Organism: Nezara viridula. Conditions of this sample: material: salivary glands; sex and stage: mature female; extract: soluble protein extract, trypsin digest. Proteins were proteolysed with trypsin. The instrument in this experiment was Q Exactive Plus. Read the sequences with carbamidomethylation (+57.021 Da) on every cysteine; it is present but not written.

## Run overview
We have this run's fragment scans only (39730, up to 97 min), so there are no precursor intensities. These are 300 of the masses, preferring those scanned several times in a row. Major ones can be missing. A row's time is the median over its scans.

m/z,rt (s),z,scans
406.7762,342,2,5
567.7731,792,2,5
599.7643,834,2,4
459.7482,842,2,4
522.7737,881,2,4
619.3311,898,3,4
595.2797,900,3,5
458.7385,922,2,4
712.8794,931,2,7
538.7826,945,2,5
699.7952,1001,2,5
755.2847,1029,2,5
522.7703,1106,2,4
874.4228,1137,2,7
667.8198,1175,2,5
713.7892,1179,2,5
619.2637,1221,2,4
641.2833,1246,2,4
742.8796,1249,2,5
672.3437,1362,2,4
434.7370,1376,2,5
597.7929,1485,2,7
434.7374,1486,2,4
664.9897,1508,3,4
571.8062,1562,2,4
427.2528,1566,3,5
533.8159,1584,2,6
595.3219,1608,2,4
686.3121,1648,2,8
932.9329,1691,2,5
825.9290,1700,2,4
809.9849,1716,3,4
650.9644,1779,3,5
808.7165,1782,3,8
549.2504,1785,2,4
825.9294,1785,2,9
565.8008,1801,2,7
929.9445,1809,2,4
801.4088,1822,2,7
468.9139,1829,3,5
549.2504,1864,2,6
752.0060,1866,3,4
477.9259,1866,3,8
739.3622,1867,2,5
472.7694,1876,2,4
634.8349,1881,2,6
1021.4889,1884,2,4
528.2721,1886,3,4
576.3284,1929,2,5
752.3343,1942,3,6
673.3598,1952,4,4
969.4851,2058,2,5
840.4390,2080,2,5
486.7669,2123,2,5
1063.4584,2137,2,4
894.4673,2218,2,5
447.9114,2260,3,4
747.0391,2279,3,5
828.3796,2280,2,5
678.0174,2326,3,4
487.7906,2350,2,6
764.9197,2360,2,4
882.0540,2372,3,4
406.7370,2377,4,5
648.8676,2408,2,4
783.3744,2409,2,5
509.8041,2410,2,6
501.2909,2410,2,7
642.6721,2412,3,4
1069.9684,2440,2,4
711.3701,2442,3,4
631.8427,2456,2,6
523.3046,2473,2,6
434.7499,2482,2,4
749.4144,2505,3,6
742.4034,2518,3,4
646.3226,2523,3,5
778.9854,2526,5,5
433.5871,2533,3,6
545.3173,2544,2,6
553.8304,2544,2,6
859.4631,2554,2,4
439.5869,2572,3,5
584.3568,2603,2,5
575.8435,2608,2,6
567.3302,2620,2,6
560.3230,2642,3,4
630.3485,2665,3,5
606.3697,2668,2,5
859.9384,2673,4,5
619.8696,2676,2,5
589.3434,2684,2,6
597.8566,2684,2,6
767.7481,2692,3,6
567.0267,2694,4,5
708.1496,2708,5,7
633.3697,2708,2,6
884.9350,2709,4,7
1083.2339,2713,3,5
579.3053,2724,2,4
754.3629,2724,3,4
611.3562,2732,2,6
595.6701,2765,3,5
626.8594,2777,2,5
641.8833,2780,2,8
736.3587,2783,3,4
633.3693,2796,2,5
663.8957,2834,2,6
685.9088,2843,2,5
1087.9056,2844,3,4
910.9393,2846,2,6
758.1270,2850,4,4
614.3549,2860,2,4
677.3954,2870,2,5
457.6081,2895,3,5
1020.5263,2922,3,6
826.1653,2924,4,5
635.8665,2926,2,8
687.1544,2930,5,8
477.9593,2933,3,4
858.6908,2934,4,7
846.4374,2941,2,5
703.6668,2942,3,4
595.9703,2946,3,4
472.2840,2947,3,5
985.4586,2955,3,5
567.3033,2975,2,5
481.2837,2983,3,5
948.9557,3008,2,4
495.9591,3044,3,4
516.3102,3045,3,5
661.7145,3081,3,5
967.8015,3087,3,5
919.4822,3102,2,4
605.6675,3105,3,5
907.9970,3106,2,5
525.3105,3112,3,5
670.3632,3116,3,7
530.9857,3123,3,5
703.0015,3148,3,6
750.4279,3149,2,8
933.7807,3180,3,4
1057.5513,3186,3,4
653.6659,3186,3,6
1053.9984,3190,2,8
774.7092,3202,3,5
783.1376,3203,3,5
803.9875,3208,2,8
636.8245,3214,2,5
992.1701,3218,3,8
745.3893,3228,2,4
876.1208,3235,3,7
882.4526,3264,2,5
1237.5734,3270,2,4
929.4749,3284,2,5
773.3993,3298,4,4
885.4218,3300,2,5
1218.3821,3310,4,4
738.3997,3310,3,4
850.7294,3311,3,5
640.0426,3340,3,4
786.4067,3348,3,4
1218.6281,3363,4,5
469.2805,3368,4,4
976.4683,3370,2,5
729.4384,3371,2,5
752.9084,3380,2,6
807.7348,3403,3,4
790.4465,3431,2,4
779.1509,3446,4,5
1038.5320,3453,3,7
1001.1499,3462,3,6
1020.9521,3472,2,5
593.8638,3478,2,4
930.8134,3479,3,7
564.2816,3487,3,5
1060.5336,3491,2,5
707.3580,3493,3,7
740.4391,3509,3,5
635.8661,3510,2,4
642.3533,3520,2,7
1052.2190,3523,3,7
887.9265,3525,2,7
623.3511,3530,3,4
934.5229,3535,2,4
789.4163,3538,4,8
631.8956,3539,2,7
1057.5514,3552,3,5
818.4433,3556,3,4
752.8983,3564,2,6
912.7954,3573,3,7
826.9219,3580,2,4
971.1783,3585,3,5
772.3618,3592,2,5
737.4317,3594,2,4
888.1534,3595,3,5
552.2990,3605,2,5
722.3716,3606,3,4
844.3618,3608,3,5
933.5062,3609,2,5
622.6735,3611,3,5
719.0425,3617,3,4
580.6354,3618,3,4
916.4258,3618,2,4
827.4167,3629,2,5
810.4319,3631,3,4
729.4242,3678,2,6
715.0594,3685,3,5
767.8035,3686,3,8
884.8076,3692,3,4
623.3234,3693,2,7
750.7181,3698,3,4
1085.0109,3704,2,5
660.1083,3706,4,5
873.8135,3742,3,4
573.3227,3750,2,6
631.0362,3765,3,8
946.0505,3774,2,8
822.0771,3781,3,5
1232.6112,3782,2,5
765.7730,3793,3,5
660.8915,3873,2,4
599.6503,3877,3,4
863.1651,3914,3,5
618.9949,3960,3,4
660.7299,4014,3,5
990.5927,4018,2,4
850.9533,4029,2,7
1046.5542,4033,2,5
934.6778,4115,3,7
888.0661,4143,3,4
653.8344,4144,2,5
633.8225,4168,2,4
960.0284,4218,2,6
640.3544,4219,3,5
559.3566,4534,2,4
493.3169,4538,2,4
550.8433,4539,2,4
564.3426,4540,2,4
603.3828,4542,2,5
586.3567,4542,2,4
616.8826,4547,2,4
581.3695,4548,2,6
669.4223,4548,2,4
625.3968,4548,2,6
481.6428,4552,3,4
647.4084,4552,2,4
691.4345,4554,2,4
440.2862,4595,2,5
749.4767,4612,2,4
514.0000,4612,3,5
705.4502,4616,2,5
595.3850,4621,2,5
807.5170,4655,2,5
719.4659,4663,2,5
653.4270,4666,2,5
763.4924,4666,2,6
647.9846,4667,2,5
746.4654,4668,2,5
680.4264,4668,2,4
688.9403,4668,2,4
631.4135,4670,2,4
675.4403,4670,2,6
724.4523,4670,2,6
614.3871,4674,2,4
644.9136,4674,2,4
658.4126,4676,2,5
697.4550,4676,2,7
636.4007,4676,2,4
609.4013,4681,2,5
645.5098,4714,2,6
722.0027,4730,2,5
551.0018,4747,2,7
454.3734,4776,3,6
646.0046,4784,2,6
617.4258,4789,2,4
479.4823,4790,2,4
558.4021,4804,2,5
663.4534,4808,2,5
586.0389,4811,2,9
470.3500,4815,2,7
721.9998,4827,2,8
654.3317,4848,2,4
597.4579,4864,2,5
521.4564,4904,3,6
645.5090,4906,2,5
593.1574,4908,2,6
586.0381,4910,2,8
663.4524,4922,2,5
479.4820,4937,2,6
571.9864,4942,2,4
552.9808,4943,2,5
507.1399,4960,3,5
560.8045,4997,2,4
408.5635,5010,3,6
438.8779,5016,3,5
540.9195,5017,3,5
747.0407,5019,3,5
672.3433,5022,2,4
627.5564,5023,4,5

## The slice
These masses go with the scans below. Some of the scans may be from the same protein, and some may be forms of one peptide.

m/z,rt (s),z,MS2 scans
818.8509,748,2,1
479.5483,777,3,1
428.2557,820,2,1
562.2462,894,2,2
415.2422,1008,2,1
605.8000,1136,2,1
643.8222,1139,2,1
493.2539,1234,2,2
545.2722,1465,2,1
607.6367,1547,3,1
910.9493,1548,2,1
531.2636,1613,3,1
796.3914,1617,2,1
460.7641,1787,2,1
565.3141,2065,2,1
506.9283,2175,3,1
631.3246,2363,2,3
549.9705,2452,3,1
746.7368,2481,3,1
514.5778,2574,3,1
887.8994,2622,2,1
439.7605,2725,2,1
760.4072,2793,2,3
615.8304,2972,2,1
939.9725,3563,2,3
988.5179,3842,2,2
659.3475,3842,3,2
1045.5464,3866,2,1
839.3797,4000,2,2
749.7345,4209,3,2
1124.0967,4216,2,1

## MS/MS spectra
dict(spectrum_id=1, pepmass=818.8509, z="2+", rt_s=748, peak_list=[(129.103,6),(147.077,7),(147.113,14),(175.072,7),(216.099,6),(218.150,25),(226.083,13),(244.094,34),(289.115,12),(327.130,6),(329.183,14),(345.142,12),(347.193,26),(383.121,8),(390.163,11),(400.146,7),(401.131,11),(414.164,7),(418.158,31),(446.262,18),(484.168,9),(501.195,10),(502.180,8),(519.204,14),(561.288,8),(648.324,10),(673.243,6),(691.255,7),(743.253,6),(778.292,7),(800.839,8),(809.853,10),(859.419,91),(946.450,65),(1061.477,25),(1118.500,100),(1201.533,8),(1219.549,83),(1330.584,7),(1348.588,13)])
Proposed peptide: SSNETGDSPNSDVEAK
Estimated confidence: 99%
Other possibilities: none in contention
Annotation: {"147.113": "y1", "218.150": "y2", "347.193": "y3", "446.262": "y4", "561.288": "y5", "648.324": "y6", "859.419": "y8", "946.450": "y9", "1061.477": "y10", "1118.500": "y11", "1219.549": "y12", "1348.588": "y13", "175.072": "b2", "289.115": "b3", "418.158": "b4", "519.204": "b5", "691.255": "b7", "778.292": "b8", "129.103": "y1-H2O", "329.183": "y3-H2O", "1201.533": "y12-H2O", "1330.584": "y13-H2O", "400.146": "b4-H2O", "401.131": "b4-NH3", "501.195": "b5-H2O", "502.180": "b5-NH3", "673.243": "b7-H2O", "147.077": "a2", "390.163": "a4", "809.853": "p-H2O++", "216.099": "int. NE-CO", "226.083": "int. NE-H2O", "244.094": "int. NE", "327.130": "int. NET-H2O", "345.142": "int. NET", "414.164": "int. DSPN"}

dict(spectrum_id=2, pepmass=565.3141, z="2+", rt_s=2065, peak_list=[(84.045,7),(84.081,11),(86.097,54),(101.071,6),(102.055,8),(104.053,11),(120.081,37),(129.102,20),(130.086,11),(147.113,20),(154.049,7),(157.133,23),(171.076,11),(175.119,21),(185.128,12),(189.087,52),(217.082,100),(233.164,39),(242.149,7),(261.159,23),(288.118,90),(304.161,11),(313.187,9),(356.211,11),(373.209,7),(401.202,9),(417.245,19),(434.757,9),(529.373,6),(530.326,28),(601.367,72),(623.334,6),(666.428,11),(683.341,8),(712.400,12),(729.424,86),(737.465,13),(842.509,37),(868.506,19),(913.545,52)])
Proposed peptide: SEALQALIER
Estimated confidence: 99%
Other possibilities: none in contention
Annotation: {"175.119": "y1", "304.161": "y2", "417.245": "y3", "530.326": "y4", "601.367": "y5", "729.424": "y6", "842.509": "y7", "913.545": "y8", "217.082": "b2", "288.118": "b3", "401.202": "b4", "712.400": "y6-NH3", "356.211": "y6-H2O++", "189.087": "a2", "373.209": "a4", "157.133": "int. AL-CO", "185.128": "int. AL", "242.149": "int. LQ", "313.187": "int. ALQ", "84.045": "imm. E-H2O", "86.097": "imm. L/I", "101.071": "imm. Q", "102.055": "imm. E"}

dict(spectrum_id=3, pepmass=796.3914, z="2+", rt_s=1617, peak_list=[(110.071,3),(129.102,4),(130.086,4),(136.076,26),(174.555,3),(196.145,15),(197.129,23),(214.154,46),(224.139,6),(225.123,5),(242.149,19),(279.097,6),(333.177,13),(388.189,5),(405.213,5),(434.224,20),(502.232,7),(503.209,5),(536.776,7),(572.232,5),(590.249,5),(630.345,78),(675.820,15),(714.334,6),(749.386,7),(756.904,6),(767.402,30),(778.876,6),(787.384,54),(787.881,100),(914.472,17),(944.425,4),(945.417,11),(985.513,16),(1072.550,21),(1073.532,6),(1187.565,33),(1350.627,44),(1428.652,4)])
Proposed peptide: QLYDSAFHPVTGEK
Estimated confidence: 99%
Other possibilities: none in contention
Annotation: {"333.177": "y3", "434.224": "y4", "630.345": "y6", "767.402": "y7", "914.472": "y8", "985.513": "y9", "1072.550": "y10", "536.776": "y10++", "1187.565": "y11", "1350.627": "y12", "675.820": "y12++", "242.149": "b2", "405.213": "b3", "129.102": "y1-H2O", "130.086": "y1-NH3", "749.386": "y7-H2O", "224.139": "b2-H2O", "225.123": "b2-NH3", "388.189": "b3-NH3", "502.232": "b4-H2O", "503.209": "b4-NH3", "590.249": "b5-NH3", "944.425": "b8-H2O", "945.417": "b8-NH3", "1428.652": "b13-NH3", "714.334": "b13-H2O++", "214.154": "a2", "787.384": "p-H2O++", "787.881": "p-NH3++", "197.129": "int. PV", "279.097": "int. YD", "110.071": "imm. H", "136.076": "imm. Y"}

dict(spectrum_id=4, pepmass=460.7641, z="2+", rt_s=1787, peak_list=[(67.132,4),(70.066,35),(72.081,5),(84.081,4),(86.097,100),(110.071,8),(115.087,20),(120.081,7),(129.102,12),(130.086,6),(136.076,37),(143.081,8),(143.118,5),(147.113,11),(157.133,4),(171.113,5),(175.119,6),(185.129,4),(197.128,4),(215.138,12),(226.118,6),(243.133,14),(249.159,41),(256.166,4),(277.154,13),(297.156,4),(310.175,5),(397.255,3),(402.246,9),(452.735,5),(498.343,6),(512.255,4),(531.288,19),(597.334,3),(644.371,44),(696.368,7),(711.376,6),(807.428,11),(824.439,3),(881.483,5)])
Proposed peptide: LYIELNR
Estimated confidence: 99%
Other possibilities: none in contention
Annotation: {"175.119": "y1", "402.246": "y3", "531.288": "y4", "644.371": "y5", "807.428": "y6", "277.154": "b2", "249.159": "a2", "215.138": "int. IE-CO", "243.133": "int. IE", "86.097": "imm. L/I", "136.076": "imm. Y"}

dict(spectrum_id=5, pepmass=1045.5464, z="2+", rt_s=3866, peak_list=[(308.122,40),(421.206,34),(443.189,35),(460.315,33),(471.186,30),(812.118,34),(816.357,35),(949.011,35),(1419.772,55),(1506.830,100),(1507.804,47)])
Proposed peptide: YSGYLSSQQALADFVSLIK
Estimated confidence: 90%
Other possibilities: none in contention
Annotation: {"460.315": "y4", "1419.772": "y13", "1506.830": "y14", "308.122": "b3", "471.186": "b4", "443.189": "a4", "421.206": "int. SGYL"}

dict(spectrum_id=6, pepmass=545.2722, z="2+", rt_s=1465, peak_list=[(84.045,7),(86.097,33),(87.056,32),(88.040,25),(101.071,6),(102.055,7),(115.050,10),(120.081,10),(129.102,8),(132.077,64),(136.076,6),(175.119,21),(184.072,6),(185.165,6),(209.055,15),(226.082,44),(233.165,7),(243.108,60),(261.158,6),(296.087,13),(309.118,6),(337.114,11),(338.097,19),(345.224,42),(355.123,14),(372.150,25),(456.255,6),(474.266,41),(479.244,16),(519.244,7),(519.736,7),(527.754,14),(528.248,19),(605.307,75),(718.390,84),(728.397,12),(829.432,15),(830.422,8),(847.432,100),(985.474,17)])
Proposed peptide: NQELMEGIR
Estimated confidence: 99%
Other possibilities: none in contention
Annotation: {"175.119": "y1", "345.224": "y3", "474.266": "y4", "605.307": "y5", "718.390": "y6", "847.432": "y7", "243.108": "b2", "372.150": "b3", "456.255": "y4-H2O", "479.244": "y8-H2O++", "226.082": "b2-NH3", "355.123": "b3-NH3", "87.056": "a1", "84.045": "imm. E-H2O", "86.097": "imm. L/I", "101.071": "imm. Q", "102.055": "imm. E"}

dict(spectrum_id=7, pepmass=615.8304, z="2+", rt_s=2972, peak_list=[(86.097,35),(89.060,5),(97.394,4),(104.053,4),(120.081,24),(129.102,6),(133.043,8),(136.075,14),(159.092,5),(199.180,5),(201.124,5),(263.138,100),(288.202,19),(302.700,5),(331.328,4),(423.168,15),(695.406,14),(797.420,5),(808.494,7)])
Proposed peptide: unidentified

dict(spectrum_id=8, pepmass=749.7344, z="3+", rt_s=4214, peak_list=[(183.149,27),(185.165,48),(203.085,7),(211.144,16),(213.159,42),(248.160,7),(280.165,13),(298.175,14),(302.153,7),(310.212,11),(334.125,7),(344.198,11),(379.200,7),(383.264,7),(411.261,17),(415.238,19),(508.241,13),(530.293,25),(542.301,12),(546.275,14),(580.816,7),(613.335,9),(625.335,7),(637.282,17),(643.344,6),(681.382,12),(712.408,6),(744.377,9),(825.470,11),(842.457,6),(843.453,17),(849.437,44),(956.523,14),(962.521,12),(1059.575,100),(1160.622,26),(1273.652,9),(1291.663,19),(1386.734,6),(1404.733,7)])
Proposed peptide: IVMAMPSLLMTPIVLEEMTK
Estimated confidence: 99%
Other possibilities: none in contention
Annotation: {"248.160": "y2", "379.200": "y3", "508.241": "y4", "637.282": "y5", "849.437": "y7", "962.521": "y8", "1059.575": "y9", "530.293": "y9++", "1160.622": "y10", "580.816": "y10++", "1291.663": "y11", "1404.733": "y12", "213.159": "b2", "344.198": "b3", "415.238": "b4", "546.275": "b5", "843.453": "b8", "956.523": "b9", "1273.652": "y11-H2O", "1386.734": "y12-H2O", "842.457": "y15-H2O++", "185.165": "a2", "183.149": "int. PI-CO", "203.085": "int. MA", "211.144": "int. PI", "280.165": "int. PSL-H2O", "298.175": "int. PSL", "302.153": "int. VMA", "310.212": "int. PIV", "334.125": "int. MAM", "411.261": "int. PSLL", "542.301": "int. PSLLM", "643.344": "int. PSLLMT", "681.382": "int. PIVLEE"}

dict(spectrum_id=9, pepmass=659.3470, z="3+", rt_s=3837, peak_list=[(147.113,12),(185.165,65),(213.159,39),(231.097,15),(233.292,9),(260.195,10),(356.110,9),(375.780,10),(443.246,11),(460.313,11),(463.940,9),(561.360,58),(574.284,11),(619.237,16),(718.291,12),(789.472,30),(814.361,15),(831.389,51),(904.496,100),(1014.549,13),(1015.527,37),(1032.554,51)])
Proposed peptide: VITEMQELQDEVTSLLK
Estimated confidence: 99%
Other possibilities: none in contention
Annotation: {"147.113": "y1", "260.195": "y2", "460.313": "y4", "561.360": "y5", "789.472": "y7", "904.496": "y8", "1032.554": "y9", "213.159": "b2", "443.246": "b4", "574.284": "b5", "831.389": "b7", "1014.549": "y9-H2O", "1015.527": "y9-NH3", "814.361": "b7-NH3", "185.165": "a2", "231.097": "int. TE"}

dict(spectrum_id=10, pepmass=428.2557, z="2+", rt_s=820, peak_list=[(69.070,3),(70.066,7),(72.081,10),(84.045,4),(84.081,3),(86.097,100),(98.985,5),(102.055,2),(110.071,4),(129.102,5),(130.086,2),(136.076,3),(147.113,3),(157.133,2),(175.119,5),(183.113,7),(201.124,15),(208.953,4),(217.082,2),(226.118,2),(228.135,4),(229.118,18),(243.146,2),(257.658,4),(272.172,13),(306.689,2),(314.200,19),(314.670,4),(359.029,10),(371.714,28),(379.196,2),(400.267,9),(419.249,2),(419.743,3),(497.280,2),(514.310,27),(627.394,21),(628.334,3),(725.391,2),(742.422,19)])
Proposed peptide: IDINKPR
Estimated confidence: 99%
Other possibilities: none in contention
Annotation: {"175.119": "y1", "272.172": "y2", "400.267": "y3", "514.310": "y4", "257.658": "y4++", "627.394": "y5", "314.200": "y5++", "742.422": "y6", "371.714": "y6++", "229.118": "b2", "497.280": "y4-NH3", "725.391": "y6-NH3", "201.124": "a2", "419.249": "p-H2O++", "419.743": "p-NH3++", "228.135": "int. IN", "243.146": "int. NK", "70.066": "imm. P", "84.081": "imm. K-NH3", "86.097": "imm. L/I"}

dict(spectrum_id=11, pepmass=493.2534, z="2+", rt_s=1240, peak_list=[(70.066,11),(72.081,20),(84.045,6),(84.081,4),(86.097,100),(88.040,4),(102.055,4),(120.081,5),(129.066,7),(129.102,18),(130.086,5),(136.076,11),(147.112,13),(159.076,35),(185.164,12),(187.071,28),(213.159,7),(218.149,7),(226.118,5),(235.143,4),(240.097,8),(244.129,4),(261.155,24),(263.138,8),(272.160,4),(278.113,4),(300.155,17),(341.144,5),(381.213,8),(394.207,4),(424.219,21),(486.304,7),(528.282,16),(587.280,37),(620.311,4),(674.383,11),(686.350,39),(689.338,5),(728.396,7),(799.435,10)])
Proposed peptide: DAIVYYNK
Estimated confidence: 99%
Other possibilities: none in contention
Annotation: {"147.112": "y1", "261.155": "y2", "424.219": "y3", "587.280": "y4", "686.350": "y5", "799.435": "y6", "187.071": "b2", "300.155": "b3", "129.102": "y1-H2O", "130.086": "y1-NH3", "244.129": "y2-NH3", "381.213": "b4-H2O", "88.040": "a1", "159.076": "a2", "272.160": "a3", "185.164": "int. IV-CO", "213.159": "int. IV", "235.143": "int. VY-CO", "263.138": "int. VY", "278.113": "int. YN", "72.081": "imm. V", "84.081": "imm. K-NH3", "86.097": "imm. L/I", "136.076": "imm. Y"}

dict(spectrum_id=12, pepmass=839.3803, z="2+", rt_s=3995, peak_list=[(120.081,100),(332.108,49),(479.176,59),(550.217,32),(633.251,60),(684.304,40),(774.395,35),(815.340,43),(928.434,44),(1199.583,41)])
Proposed peptide: [+42.0106]-SSDFATVLMDMGFSK
Estimated confidence: 90%
Other possibilities: none in contention
Annotation: {"684.304": "y6", "815.340": "y7", "928.434": "y8", "1199.583": "y11", "332.108": "b3", "479.176": "b4", "550.217": "b5", "633.251": "b6-H2O", "120.081": "imm. F"}

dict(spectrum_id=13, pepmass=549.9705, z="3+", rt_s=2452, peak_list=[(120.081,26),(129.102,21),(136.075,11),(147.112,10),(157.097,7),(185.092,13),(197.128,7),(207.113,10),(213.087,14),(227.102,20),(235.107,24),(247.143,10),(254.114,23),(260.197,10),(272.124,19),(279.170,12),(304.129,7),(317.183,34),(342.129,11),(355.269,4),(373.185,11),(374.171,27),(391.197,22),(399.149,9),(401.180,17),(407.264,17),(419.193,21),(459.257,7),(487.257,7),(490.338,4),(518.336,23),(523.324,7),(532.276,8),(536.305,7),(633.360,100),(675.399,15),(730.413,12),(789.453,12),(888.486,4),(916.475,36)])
Proposed peptide: KILYPDEGVPEFLK
Estimated confidence: 99%
Other possibilities: none in contention
Annotation: {"147.112": "y1", "260.197": "y2", "407.264": "y3", "536.305": "y4", "633.360": "y5", "317.183": "y5++", "789.453": "y7", "355.269": "b3", "518.336": "b4", "730.413": "b6", "916.475": "b8", "129.102": "y1-H2O", "490.338": "a4", "888.486": "a8", "157.097": "int. GV", "185.092": "int. PD-CO", "197.128": "int. VP", "213.087": "int. PD", "227.102": "int. PE", "342.129": "int. PDE", "374.171": "int. PEF", "399.149": "int. PDEG", "487.257": "int. PEFL", "120.081": "imm. F", "136.075": "imm. Y"}

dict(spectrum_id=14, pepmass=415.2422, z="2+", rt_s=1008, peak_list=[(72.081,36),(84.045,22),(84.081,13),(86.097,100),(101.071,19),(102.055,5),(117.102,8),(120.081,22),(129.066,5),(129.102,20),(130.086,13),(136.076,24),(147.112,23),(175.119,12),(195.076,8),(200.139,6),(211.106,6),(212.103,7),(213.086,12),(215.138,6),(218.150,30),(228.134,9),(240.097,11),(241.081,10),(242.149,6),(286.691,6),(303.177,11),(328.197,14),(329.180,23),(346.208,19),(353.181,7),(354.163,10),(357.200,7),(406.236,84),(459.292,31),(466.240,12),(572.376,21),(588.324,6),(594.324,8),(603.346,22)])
Proposed peptide: QELLQAK
Estimated confidence: 99%
Other possibilities: none in contention
Annotation: {"147.112": "y1", "218.150": "y2", "346.208": "y3", "459.292": "y4", "572.376": "y5", "286.691": "y5++", "129.102": "y1-H2O", "130.086": "y1-NH3", "200.139": "y2-H2O", "328.197": "y3-H2O", "329.180": "y3-NH3", "240.097": "b2-H2O", "241.081": "b2-NH3", "353.181": "b3-H2O", "354.163": "b3-NH3", "594.324": "b5-H2O", "101.071": "a1", "406.236": "p-H2O++", "242.149": "int. LQ", "84.045": "imm. E-H2O", "84.081": "imm. K-NH3", "86.097": "imm. L/I", "102.055": "imm. E"}

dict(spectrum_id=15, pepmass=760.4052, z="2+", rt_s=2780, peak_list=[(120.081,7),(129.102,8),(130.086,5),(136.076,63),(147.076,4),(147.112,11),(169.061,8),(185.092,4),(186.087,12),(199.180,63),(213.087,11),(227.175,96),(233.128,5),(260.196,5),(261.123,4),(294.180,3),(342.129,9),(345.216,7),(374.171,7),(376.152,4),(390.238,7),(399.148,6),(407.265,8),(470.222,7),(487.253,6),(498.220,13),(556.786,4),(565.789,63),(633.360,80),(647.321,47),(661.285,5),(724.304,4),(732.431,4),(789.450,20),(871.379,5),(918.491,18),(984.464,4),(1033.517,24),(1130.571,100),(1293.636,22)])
Against scan 13, the neutral mass is about 128.09 Da lighter. Shared peaks include scan 13's y1, y2, y3, y5 and y7. Shifted by that mass: scan 13's b3 to 227.175 (b2 here), b4 to 390.238 (b3 here).
Proposed peptide: ILYPDEGVPEFLK
Estimated confidence: 99%
Other possibilities: none in contention
Annotation: {"147.112": "y1", "260.196": "y2", "407.265": "y3", "633.360": "y5", "732.431": "y6", "789.450": "y7", "918.491": "y8", "1033.517": "y9", "1130.571": "y10", "565.789": "y10++", "1293.636": "y11", "647.321": "y11++", "227.175": "b2", "390.238": "b3", "129.102": "y1-H2O", "130.086": "y1-NH3", "556.786": "y10-H2O++", "199.180": "a2", "185.092": "int. PD-CO", "213.087": "int. PD", "233.128": "int. YP-CO", "261.123": "int. YP", "342.129": "int. PDE", "374.171": "int. PEF", "376.152": "int. YPD", "399.148": "int. PDEG", "487.253": "int. PEFL", "498.220": "int. PDEGV", "120.081": "imm. F", "136.076": "imm. Y"}

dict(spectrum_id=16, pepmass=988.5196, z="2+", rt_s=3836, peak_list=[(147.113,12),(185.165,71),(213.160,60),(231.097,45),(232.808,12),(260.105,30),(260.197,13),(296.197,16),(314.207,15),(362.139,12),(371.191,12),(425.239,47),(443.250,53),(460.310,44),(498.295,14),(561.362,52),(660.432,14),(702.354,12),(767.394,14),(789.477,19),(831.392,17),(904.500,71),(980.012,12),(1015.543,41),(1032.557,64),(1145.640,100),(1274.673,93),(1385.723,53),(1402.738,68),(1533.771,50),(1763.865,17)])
Same neutral mass as scan 9, at another charge and at about the same time. Recurring here: scan 9's b7, y1, y2, y4, y5, y7, y8 and y9.
Proposed peptide: VITEMQELQDEVTSLLK
Estimated confidence: 99%
Other possibilities: none in contention
Annotation: {"147.113": "y1", "260.197": "y2", "460.310": "y4", "561.362": "y5", "660.432": "y6", "789.477": "y7", "904.500": "y8", "1032.557": "y9", "1145.640": "y10", "1274.673": "y11", "1402.738": "y12", "1533.771": "y13", "767.394": "y13++", "1763.865": "y15", "213.160": "b2", "314.207": "b3", "443.250": "b4", "702.354": "b6", "831.392": "b7", "1015.543": "y9-NH3", "1385.723": "y12-NH3", "296.197": "b3-H2O", "425.239": "b4-H2O", "185.165": "a2", "980.012": "p-NH3++", "231.097": "int. TE", "260.105": "int. MQ", "362.139": "int. TEM", "371.191": "int. QEL"}

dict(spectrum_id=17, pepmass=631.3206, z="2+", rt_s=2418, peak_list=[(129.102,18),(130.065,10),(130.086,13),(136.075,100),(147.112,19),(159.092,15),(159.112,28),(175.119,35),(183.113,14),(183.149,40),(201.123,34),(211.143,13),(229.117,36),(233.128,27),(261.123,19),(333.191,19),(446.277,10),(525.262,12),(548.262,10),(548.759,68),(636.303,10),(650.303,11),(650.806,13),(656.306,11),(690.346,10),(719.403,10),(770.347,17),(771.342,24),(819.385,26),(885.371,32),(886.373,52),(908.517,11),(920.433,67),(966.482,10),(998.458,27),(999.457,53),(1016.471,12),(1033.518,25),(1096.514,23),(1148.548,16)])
Proposed peptide: LDITEDELWK
Estimated confidence: 99%
Other possibilities: none in contention
Annotation: {"147.112": "y1", "333.191": "y2", "446.277": "y3", "690.346": "y5", "819.385": "y6", "920.433": "y7", "1033.518": "y8", "1148.548": "y9", "229.117": "b2", "129.102": "y1-H2O", "130.086": "y1-NH3", "201.123": "a2", "159.092": "imm. W"}

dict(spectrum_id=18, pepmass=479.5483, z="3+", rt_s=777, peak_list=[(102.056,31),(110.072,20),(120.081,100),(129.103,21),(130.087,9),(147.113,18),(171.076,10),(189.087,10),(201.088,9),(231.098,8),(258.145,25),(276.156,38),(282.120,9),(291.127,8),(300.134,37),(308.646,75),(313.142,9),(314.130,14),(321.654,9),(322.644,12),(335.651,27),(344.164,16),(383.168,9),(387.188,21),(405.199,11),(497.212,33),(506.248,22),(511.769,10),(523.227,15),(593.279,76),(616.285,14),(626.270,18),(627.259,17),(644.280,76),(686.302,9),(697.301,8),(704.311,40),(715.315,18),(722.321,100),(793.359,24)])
Proposed peptide: SGHTNFAESTEEK
Estimated confidence: 99%
Other possibilities: none in contention
Annotation: {"147.113": "y1", "276.156": "y2", "405.199": "y3", "506.248": "y4", "593.279": "y5", "722.321": "y6", "793.359": "y7", "282.120": "b3", "383.168": "b4", "497.212": "b5", "644.280": "b6", "322.644": "b6++", "715.315": "b7", "129.103": "y1-H2O", "130.087": "y1-NH3", "258.145": "y2-H2O", "387.188": "y3-H2O", "704.311": "y6-H2O", "626.270": "b6-H2O", "627.259": "b6-NH3", "314.130": "b6-NH3++", "697.301": "b7-H2O", "616.285": "a6", "171.076": "int. ST-H2O", "189.087": "int. ST", "201.088": "int. AE", "231.098": "int. TE", "102.056": "imm. E", "110.072": "imm. H", "120.081": "imm. F"}

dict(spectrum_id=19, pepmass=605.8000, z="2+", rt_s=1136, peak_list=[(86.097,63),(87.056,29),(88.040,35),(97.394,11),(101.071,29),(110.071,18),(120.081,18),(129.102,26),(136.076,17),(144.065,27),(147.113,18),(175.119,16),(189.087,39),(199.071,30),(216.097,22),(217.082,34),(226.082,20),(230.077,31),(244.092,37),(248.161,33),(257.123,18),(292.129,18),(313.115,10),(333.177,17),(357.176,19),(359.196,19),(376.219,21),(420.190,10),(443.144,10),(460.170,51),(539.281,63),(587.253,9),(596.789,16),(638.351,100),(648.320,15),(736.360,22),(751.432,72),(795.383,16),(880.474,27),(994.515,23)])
Proposed peptide: DTNEIVYQTK
Estimated confidence: 99%
Other possibilities: none in contention
Annotation: {"147.113": "y1", "248.161": "y2", "376.219": "y3", "539.281": "y4", "638.351": "y5", "751.432": "y6", "880.474": "y7", "994.515": "y8", "217.082": "b2", "460.170": "b4", "129.102": "y1-H2O", "359.196": "y3-NH3", "199.071": "b2-H2O", "313.115": "b3-H2O", "443.144": "b4-NH3", "88.040": "a1", "189.087": "a2", "596.789": "p-H2O++", "216.097": "int. TN", "226.082": "int. NE-H2O", "244.092": "int. NE", "292.129": "int. YQ", "357.176": "int. NEI", "86.097": "imm. L/I", "87.056": "imm. N", "101.071": "imm. Q", "136.076": "imm. Y"}

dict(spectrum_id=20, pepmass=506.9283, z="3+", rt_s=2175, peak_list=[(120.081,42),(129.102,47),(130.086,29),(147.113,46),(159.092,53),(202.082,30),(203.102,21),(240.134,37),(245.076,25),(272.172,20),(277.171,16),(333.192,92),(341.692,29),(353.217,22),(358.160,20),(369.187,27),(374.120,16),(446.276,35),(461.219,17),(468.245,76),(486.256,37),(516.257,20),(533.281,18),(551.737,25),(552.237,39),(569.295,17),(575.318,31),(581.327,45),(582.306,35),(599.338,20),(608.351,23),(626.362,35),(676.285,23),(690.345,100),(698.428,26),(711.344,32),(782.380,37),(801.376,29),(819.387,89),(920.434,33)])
Relative to scan 17, this peptide measures about 257.14 Da heavier. The peaks in common include scan 17's y1, y2, y3, y5, y6 and y7. Shifted by that mass: scan 17's b2 to 486.256 (b4 here).
Proposed peptide: EKLDITEDELWK
Estimated confidence: 99%
Other possibilities: none in contention
Annotation: {"147.113": "y1", "333.192": "y2", "446.276": "y3", "575.318": "y4", "690.345": "y5", "819.387": "y6", "920.434": "y7", "486.256": "b4", "599.338": "b5", "129.102": "y1-H2O", "130.086": "y1-NH3", "801.376": "y6-H2O", "240.134": "b2-H2O", "353.217": "b3-H2O", "468.245": "b4-H2O", "581.327": "b5-H2O", "341.692": "b6-H2O++", "245.076": "int. ED", "358.160": "int. DEL", "374.120": "int. EDE", "159.092": "imm. W"}

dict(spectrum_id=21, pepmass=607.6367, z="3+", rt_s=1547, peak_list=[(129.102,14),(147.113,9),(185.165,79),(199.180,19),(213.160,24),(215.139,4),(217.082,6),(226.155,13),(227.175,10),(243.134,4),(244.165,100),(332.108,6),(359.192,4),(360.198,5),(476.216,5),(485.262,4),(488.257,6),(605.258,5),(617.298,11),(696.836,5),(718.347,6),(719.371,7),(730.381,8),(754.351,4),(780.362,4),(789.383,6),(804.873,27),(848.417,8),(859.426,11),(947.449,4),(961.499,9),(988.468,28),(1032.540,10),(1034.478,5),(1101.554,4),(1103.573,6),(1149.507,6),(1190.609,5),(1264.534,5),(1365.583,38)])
Proposed peptide: VITDDSSAALETMKDPK
Estimated confidence: 99%
Other possibilities: none in contention
Annotation: {"147.113": "y1", "244.165": "y2", "359.192": "y3", "719.371": "y6", "848.417": "y7", "961.499": "y8", "1032.540": "y9", "1103.573": "y10", "1190.609": "y11", "696.836": "y13++", "754.351": "y14++", "804.873": "y15++", "213.160": "b2", "129.102": "y1-H2O", "226.155": "y2-H2O", "780.362": "b15-H2O++", "185.165": "a2", "215.139": "int. IT", "217.082": "int. TD", "243.134": "int. LE", "332.108": "int. TDD", "476.216": "int. TMKD"}
Probably co-isolated: LLEELEQGQR (2+, m/z 607.82): b2 227.175, y3 360.198, b4 485.262, y4 488.257, y5 617.298, y6 730.381, y7 859.426, y8 988.468, y9 1101.554

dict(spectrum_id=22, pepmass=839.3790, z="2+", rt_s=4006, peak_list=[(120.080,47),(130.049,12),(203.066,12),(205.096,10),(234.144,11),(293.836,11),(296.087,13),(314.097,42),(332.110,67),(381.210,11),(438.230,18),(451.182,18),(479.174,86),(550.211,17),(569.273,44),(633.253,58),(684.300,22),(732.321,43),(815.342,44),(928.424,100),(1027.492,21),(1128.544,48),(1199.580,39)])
Same precursor as scan 12 and at about the same time. Recurring here: scan 12's b3, b4, b5, y6, y7, y8 and y11.
Proposed peptide: [+42.0106]-SSDFATVLMDMGFSK
Estimated confidence: 99%
Other possibilities: none in contention
Annotation: {"234.144": "y2", "381.210": "y3", "438.230": "y4", "569.273": "y5", "684.300": "y6", "815.342": "y7", "928.424": "y8", "1027.492": "y9", "1128.544": "y10", "1199.580": "y11", "130.049": "b1", "332.110": "b3", "479.174": "b4", "550.211": "b5", "314.097": "b3-H2O", "633.253": "b6-H2O", "732.321": "b7-H2O", "451.182": "a4", "203.066": "int. SD", "205.096": "int. GF", "120.080": "imm. F"}

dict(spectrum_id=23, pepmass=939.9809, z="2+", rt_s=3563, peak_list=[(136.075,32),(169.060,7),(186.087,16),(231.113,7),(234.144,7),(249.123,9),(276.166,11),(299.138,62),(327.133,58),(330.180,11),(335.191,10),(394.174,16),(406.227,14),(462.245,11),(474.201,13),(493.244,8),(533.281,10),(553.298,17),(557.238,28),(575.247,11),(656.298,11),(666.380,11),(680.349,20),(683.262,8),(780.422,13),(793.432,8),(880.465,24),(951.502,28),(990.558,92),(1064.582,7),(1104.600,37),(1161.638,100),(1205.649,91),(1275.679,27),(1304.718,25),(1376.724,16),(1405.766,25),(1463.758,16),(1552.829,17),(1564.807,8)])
Proposed peptide: YYFTVTNPLNLFATSK
Estimated confidence: 99%
Other possibilities: none in contention
Annotation: {"234.144": "y2", "335.191": "y3", "406.227": "y4", "553.298": "y5", "666.380": "y6", "780.422": "y7", "990.558": "y9", "1104.600": "y10", "1205.649": "y11", "1304.718": "y12", "1405.766": "y13", "1552.829": "y14", "327.133": "b2", "474.201": "b3", "575.247": "b4", "557.238": "b4-H2O", "299.138": "a2", "231.113": "int. FT-H2O", "249.123": "int. FT", "136.075": "imm. Y"}

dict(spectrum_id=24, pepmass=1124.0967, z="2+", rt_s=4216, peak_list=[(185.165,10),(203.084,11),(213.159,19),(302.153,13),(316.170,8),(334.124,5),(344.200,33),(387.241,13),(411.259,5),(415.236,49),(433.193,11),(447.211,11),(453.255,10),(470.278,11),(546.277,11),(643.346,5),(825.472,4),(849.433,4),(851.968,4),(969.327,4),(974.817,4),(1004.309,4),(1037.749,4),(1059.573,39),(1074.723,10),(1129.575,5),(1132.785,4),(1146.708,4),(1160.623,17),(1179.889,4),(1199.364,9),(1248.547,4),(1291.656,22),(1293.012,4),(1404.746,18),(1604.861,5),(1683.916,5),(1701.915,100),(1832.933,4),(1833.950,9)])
The same neutral mass as scan 8, at another charge and at about the same time. The peaks in common include that scan's b3, b4, b5, y7, y9, y10, y11 and y12.
Proposed peptide: IVMAMPSLLMTPIVLEEMTK
Estimated confidence: 99%
Other possibilities: none in contention
Annotation: {"849.433": "y7", "1059.573": "y9", "1160.623": "y10", "1291.656": "y11", "1404.746": "y12", "1604.861": "y14", "1701.915": "y15", "213.159": "b2", "344.200": "b3", "415.236": "b4", "546.277": "b5", "1683.916": "y15-H2O", "185.165": "a2", "387.241": "a4", "203.084": "int. MA", "302.153": "int. VMA", "334.124": "int. MAM", "411.259": "int. PSLL", "433.193": "int. VMAM", "643.346": "int. PSLLMT"}

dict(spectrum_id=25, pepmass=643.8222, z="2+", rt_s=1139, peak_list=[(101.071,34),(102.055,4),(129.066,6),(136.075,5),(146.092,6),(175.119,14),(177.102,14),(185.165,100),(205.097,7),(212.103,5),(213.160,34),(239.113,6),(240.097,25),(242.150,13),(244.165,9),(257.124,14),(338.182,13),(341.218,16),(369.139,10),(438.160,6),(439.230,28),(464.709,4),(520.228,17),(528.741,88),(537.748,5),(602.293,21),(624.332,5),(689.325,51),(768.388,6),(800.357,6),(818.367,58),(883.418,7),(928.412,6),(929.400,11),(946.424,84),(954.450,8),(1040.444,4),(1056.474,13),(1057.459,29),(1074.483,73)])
Proposed peptide: VIQQESYTYR
Estimated confidence: 99%
Other possibilities: none in contention
Annotation: {"175.119": "y1", "338.182": "y2", "439.230": "y3", "602.293": "y4", "689.325": "y5", "818.367": "y6", "946.424": "y7", "1074.483": "y8", "537.748": "y8++", "213.160": "b2", "341.218": "b3", "800.357": "y6-H2O", "928.412": "y7-H2O", "929.400": "y7-NH3", "464.709": "y7-H2O++", "1056.474": "y8-H2O", "1057.459": "y8-NH3", "528.741": "y8-H2O++", "185.165": "a2", "242.150": "int. IQ", "257.124": "int. QQ", "101.071": "imm. Q", "102.055": "imm. E", "136.075": "imm. Y"}

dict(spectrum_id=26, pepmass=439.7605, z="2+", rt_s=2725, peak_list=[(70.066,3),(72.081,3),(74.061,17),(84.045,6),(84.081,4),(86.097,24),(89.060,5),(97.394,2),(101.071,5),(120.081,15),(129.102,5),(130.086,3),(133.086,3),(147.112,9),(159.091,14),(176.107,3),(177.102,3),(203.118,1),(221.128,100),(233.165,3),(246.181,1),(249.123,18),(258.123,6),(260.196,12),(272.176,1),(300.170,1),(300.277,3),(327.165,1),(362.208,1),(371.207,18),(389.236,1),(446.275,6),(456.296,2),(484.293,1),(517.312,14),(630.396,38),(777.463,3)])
Proposed peptide: TFLAWIK
Estimated confidence: 99%
Other possibilities: none in contention
Annotation: {"147.112": "y1", "260.196": "y2", "446.275": "y3", "517.312": "y4", "630.396": "y5", "777.463": "y6", "389.236": "y6++", "249.123": "b2", "362.208": "b3", "129.102": "y1-H2O", "130.086": "y1-NH3", "74.061": "a1", "221.128": "a2", "258.123": "int. AW", "272.176": "int. WI-CO", "300.170": "int. WI", "371.207": "int. LAW", "484.293": "int. LAWI", "84.081": "imm. K-NH3", "86.097": "imm. L/I", "120.081": "imm. F", "159.091": "imm. W"}

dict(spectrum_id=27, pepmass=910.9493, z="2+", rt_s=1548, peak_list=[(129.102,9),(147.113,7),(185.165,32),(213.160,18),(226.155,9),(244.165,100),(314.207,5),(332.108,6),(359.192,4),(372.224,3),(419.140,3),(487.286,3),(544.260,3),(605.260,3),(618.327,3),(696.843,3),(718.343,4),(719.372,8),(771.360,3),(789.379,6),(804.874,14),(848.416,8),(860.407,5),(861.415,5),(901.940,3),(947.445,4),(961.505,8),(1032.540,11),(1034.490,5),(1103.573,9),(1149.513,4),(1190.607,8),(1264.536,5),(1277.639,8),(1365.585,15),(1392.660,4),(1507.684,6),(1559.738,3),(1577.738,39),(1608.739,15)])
Same neutral mass as scan 21, at another charge and at about the same time. The peaks in common include scan 21's y6, y7, y8, y9, y10, y11, y13++ and y15++.
Proposed peptide: VITDDSSAALETMKDPK
Estimated confidence: 99%
Other possibilities: none in contention
Annotation: {"147.113": "y1", "244.165": "y2", "359.192": "y3", "487.286": "y4", "618.327": "y5", "719.372": "y6", "848.416": "y7", "961.505": "y8", "1032.540": "y9", "1103.573": "y10", "1190.607": "y11", "1277.639": "y12", "1392.660": "y13", "696.843": "y13++", "1507.684": "y14", "1608.739": "y15", "804.874": "y15++", "861.415": "y16++", "213.160": "b2", "314.207": "b3", "544.260": "b5", "860.407": "b9", "1577.738": "b15", "789.379": "b15++", "129.102": "y1-H2O", "226.155": "y2-H2O", "1559.738": "b15-H2O", "185.165": "a2", "901.940": "p-H2O++", "332.108": "int. TDD", "419.140": "int. TDDS"}

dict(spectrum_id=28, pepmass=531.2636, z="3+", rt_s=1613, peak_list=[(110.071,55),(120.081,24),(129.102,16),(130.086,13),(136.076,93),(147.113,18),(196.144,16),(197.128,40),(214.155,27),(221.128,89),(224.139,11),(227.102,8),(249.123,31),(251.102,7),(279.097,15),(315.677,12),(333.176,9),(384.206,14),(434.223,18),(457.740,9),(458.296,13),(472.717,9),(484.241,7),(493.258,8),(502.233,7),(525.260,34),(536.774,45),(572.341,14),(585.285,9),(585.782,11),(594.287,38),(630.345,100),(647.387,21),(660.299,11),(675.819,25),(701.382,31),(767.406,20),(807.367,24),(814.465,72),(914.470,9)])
Same neutral mass as scan 3, in a different charge state and at about the same time. Recurring here: that scan's y3, y4, y6, y7, y8, y10++ and y12++.
Proposed peptide: QLYDSAFHPVTGEK
Estimated confidence: 99%
Other possibilities: none in contention
Annotation: {"147.113": "y1", "333.176": "y3", "434.223": "y4", "630.345": "y6", "315.677": "y6++", "767.406": "y7", "384.206": "y7++", "914.470": "y8", "457.740": "y8++", "493.258": "y9++", "536.774": "y10++", "594.287": "y11++", "675.819": "y12++", "129.102": "y1-H2O", "130.086": "y1-NH3", "585.285": "y11-H2O++", "224.139": "b2-H2O", "502.233": "b4-H2O", "660.299": "b6-H2O", "807.367": "b7-H2O", "472.717": "b8-H2O++", "214.155": "a2", "525.260": "p-H2O+++", "197.128": "int. PV", "251.102": "int. YD-CO", "279.097": "int. YD", "484.241": "int. PVTGE", "110.071": "imm. H", "120.081": "imm. F", "136.076": "imm. Y", "585.782": "y11-H2O++ iso1"}
Probably co-isolated: TFIENPTIK (2+, m/z 531.80): b2 249.123, y4 458.296, y5 572.341, y6 701.382, y7 814.465

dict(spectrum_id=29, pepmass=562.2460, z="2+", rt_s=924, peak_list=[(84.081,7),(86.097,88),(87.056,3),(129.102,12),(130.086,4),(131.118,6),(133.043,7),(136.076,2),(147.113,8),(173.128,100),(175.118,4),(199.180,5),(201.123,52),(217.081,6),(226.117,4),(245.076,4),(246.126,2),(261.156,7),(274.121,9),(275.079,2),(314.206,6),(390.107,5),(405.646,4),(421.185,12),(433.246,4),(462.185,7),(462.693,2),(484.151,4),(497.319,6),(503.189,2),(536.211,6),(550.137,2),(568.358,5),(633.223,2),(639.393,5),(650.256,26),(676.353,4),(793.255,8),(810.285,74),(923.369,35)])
Proposed peptide: SLICNDCNK
Estimated confidence: 99%
Other possibilities: none in contention
Annotation: {"147.113": "y1", "261.156": "y2", "421.185": "y3", "536.211": "y4", "650.256": "y5", "810.285": "y6", "405.646": "y6++", "923.369": "y7", "462.185": "y7++", "201.123": "b2", "314.206": "b3", "129.102": "y1-H2O", "130.086": "y1-NH3", "633.223": "y5-NH3", "793.255": "y6-NH3", "173.128": "a2", "246.126": "int. IC-CO", "274.121": "int. IC", "275.079": "int. CN", "390.107": "int. CND", "503.189": "int. ICND", "550.137": "int. CNDC", "84.081": "imm. K-NH3", "86.097": "imm. L/I", "87.056": "imm. N", "133.043": "imm. C(cam)"}

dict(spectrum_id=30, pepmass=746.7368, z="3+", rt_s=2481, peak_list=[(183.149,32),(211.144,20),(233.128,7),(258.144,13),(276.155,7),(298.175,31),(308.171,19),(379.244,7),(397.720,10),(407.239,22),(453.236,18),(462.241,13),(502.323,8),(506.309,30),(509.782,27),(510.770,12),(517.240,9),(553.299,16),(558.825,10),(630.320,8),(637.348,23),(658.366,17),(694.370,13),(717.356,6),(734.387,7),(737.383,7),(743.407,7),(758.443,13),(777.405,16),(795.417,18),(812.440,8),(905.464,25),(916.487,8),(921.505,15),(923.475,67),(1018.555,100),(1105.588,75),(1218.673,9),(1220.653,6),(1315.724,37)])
Proposed peptide: LGHVVMGTQPLSPYQQLLEK
Estimated confidence: 99%
Other possibilities: none in contention
Annotation: {"276.155": "y2", "502.323": "y4", "758.443": "y6", "921.505": "y7", "1018.555": "y8", "509.782": "y8++", "1105.588": "y9", "553.299": "y9++", "1218.673": "y10", "1315.724": "y11", "658.366": "y11++", "916.487": "y16++", "308.171": "b3", "407.239": "b4", "506.309": "b5", "637.348": "b6", "694.370": "b7", "795.417": "b8", "923.475": "b9", "462.241": "b9++", "510.770": "b10++", "1220.653": "b12", "258.144": "y2-H2O", "777.405": "b8-H2O", "905.464": "b9-H2O", "453.236": "b9-H2O++", "379.244": "a4", "183.149": "int. PL-CO", "211.144": "int. PL", "298.175": "int. PLS", "517.240": "int. PYQQ", "630.320": "int. PYQQL", "743.407": "int. PYQQLL"}

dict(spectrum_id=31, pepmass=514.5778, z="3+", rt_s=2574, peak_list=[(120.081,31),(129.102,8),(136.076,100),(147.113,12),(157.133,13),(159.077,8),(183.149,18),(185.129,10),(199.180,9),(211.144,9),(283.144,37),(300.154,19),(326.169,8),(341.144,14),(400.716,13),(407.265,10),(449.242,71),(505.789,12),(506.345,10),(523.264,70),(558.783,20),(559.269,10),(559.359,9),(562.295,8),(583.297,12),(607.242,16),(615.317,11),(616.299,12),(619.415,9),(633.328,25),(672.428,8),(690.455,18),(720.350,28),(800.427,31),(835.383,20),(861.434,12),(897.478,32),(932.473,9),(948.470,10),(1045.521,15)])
Proposed peptide: YFDAPLDHFNFR
Estimated confidence: 99%
Other possibilities: none in contention
Annotation: {"583.297": "y4", "720.350": "y5", "835.383": "y6", "948.470": "y7", "1045.521": "y8", "523.264": "y8++", "558.783": "y9++", "616.299": "y10++", "283.144": "a2", "183.149": "int. PL-CO", "211.144": "int. PL", "326.169": "int. PLD", "120.081": "imm. F", "136.076": "imm. Y"}

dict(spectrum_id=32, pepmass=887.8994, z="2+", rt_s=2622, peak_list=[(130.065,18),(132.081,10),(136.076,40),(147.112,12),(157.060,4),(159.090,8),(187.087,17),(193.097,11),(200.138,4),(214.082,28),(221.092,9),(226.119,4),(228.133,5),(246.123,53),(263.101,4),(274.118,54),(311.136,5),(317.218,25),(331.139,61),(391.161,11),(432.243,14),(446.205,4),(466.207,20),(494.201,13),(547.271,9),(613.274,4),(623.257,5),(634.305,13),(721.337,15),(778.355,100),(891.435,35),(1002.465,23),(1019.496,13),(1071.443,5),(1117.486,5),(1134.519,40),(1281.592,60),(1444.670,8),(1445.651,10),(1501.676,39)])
Proposed peptide: SWGYFDQLGSSDDGLK
Estimated confidence: 99%
Other possibilities: none in contention
Annotation: {"147.112": "y1", "317.218": "y3", "432.243": "y4", "547.271": "y5", "634.305": "y6", "721.337": "y7", "778.355": "y8", "891.435": "y9", "1019.496": "y10", "1134.519": "y11", "1281.592": "y12", "1501.676": "y14", "274.118": "b2", "331.139": "b3", "494.201": "b4", "1002.465": "y10-NH3", "623.257": "b5-H2O", "246.123": "a2", "466.207": "a4", "193.097": "int. GY-CO", "221.092": "int. GY", "263.101": "int. FD", "311.136": "int. YF", "391.161": "int. FDQ", "136.076": "imm. Y", "159.090": "imm. W"}

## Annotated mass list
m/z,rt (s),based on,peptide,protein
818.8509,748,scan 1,SSNETGDSPNSDVEAK,UBX domain-containing protein 1 (A0A9P0HNM7)
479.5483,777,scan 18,SGHTNFAESTEEK,UBX domain-containing protein 1 (A0A9P0HNM7)
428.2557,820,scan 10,IDINKPR,Sidoreflexin (A0A9P0MDY7)
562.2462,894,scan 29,SLICNDCNK,UBX domain-containing protein 1 (A0A9P0HNM7)
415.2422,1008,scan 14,QELLQAK,Eukaryotic translation initiation factor 3 subunit E (A0A9P0H9C9)
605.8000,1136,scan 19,DTNEIVYQTK,Lysosomal Pro-X carboxypeptidase (A0A9P0HFD2)
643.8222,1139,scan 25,VIQQESYTYR,Eukaryotic translation initiation factor 3 subunit E (A0A9P0H9C9)
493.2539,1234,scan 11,DAIVYYNK,Sidoreflexin (A0A9P0MDY7)
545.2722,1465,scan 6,NQELMEGIR,Sidoreflexin (A0A9P0MDY7)
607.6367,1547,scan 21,VITDDSSAALETMKDPK,Eukaryotic translation initiation factor 3 subunit E (A0A9P0H9C9)
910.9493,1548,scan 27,VITDDSSAALETMKDPK,Eukaryotic translation initiation factor 3 subunit E (A0A9P0H9C9)
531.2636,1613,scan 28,QLYDSAFHPVTGEK,Sidoreflexin (A0A9P0MDY7)
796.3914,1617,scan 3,QLYDSAFHPVTGEK,Sidoreflexin (A0A9P0MDY7)
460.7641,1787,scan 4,LYIELNR,UBX domain-containing protein 1 (A0A9P0HNM7)
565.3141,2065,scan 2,SEALQALIER,Eukaryotic translation initiation factor 3 subunit E (A0A9P0H9C9)
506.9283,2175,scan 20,EKLDITEDELWK,Sidoreflexin (A0A9P0MDY7)
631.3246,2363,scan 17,LDITEDELWK,Sidoreflexin (A0A9P0MDY7)
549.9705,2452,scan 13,KILYPDEGVPEFLK,Eukaryotic translation initiation factor 3 subunit E (A0A9P0H9C9)
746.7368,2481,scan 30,LGHVVMGTQPLSPYQQLLEK,Eukaryotic translation initiation factor 3 subunit E (A0A9P0H9C9)
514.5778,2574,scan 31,YFDAPLDHFNFR,Lysosomal Pro-X carboxypeptidase (A0A9P0HFD2)
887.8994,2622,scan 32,SWGYFDQLGSSDDGLK,Lysosomal Pro-X carboxypeptidase (A0A9P0HFD2)
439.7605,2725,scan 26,TFLAWIK,Lysosomal Pro-X carboxypeptidase (A0A9P0HFD2)
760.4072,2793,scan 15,ILYPDEGVPEFLK,Eukaryotic translation initiation factor 3 subunit E (A0A9P0H9C9)
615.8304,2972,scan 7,unknown,-
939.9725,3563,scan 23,YYFTVTNPLNLFATSK,Sidoreflexin (A0A9P0MDY7)
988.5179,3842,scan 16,VITEMQELQDEVTSLLK,Eukaryotic translation initiation factor 3 subunit E (A0A9P0H9C9)
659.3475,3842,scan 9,VITEMQELQDEVTSLLK,Eukaryotic translation initiation factor 3 subunit E (A0A9P0H9C9)
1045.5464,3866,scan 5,YSGYLSSQQALADFVSLIK,Lysosomal Pro-X carboxypeptidase (A0A9P0HFD2)
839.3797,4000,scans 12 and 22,[+42.0106]-SSDFATVLMDMGFSK,UBX domain-containing protein 1 (A0A9P0HNM7)
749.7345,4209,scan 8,IVMAMPSLLMTPIVLEEMTK,Sidoreflexin (A0A9P0MDY7)
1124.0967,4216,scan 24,IVMAMPSLLMTPIVLEEMTK,Sidoreflexin (A0A9P0MDY7)

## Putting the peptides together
- Scans 1, 4, 12, 18, 22 and 29: 5 peptides of UBX domain-containing protein 1 (NEZAVI_LOCUS13308, A0A9P0HNM7). These scans cover residues 2-16, 68-92, 107-119 and 272-278 of its 378 residues.
- Scans 2, 9, 13, 14, 15, 16, 21, 25, 27 and 30: 8 peptides of Eukaryotic translation initiation factor 3 subunit E (NEZAVI_LOCUS7715, A0A9P0H9C9). These scans cover residues 35-41, 59-72, 78-111, 277-286, 385-404 and 412-421 of its 440 residues.
- Scans 3, 6, 8, 10, 11, 17, 20, 23, 24 and 28: 8 peptides of Sidoreflexin (NEZAVI_LOCUS6327, A0A9P0MDY7). These scans cover residues 7-13, 25-40, 56-67, 70-83, 194-202, 230-249 and 304-311 of its 313 residues.
- Scans 5, 19, 26, 31 and 32: 5 peptides of Lysosomal Pro-X carboxypeptidase (NEZAVI_LOCUS10428, A0A9P0HFD2). These scans cover residues 18-39, 118-136, 218-233 and 456-462 of its 470 residues.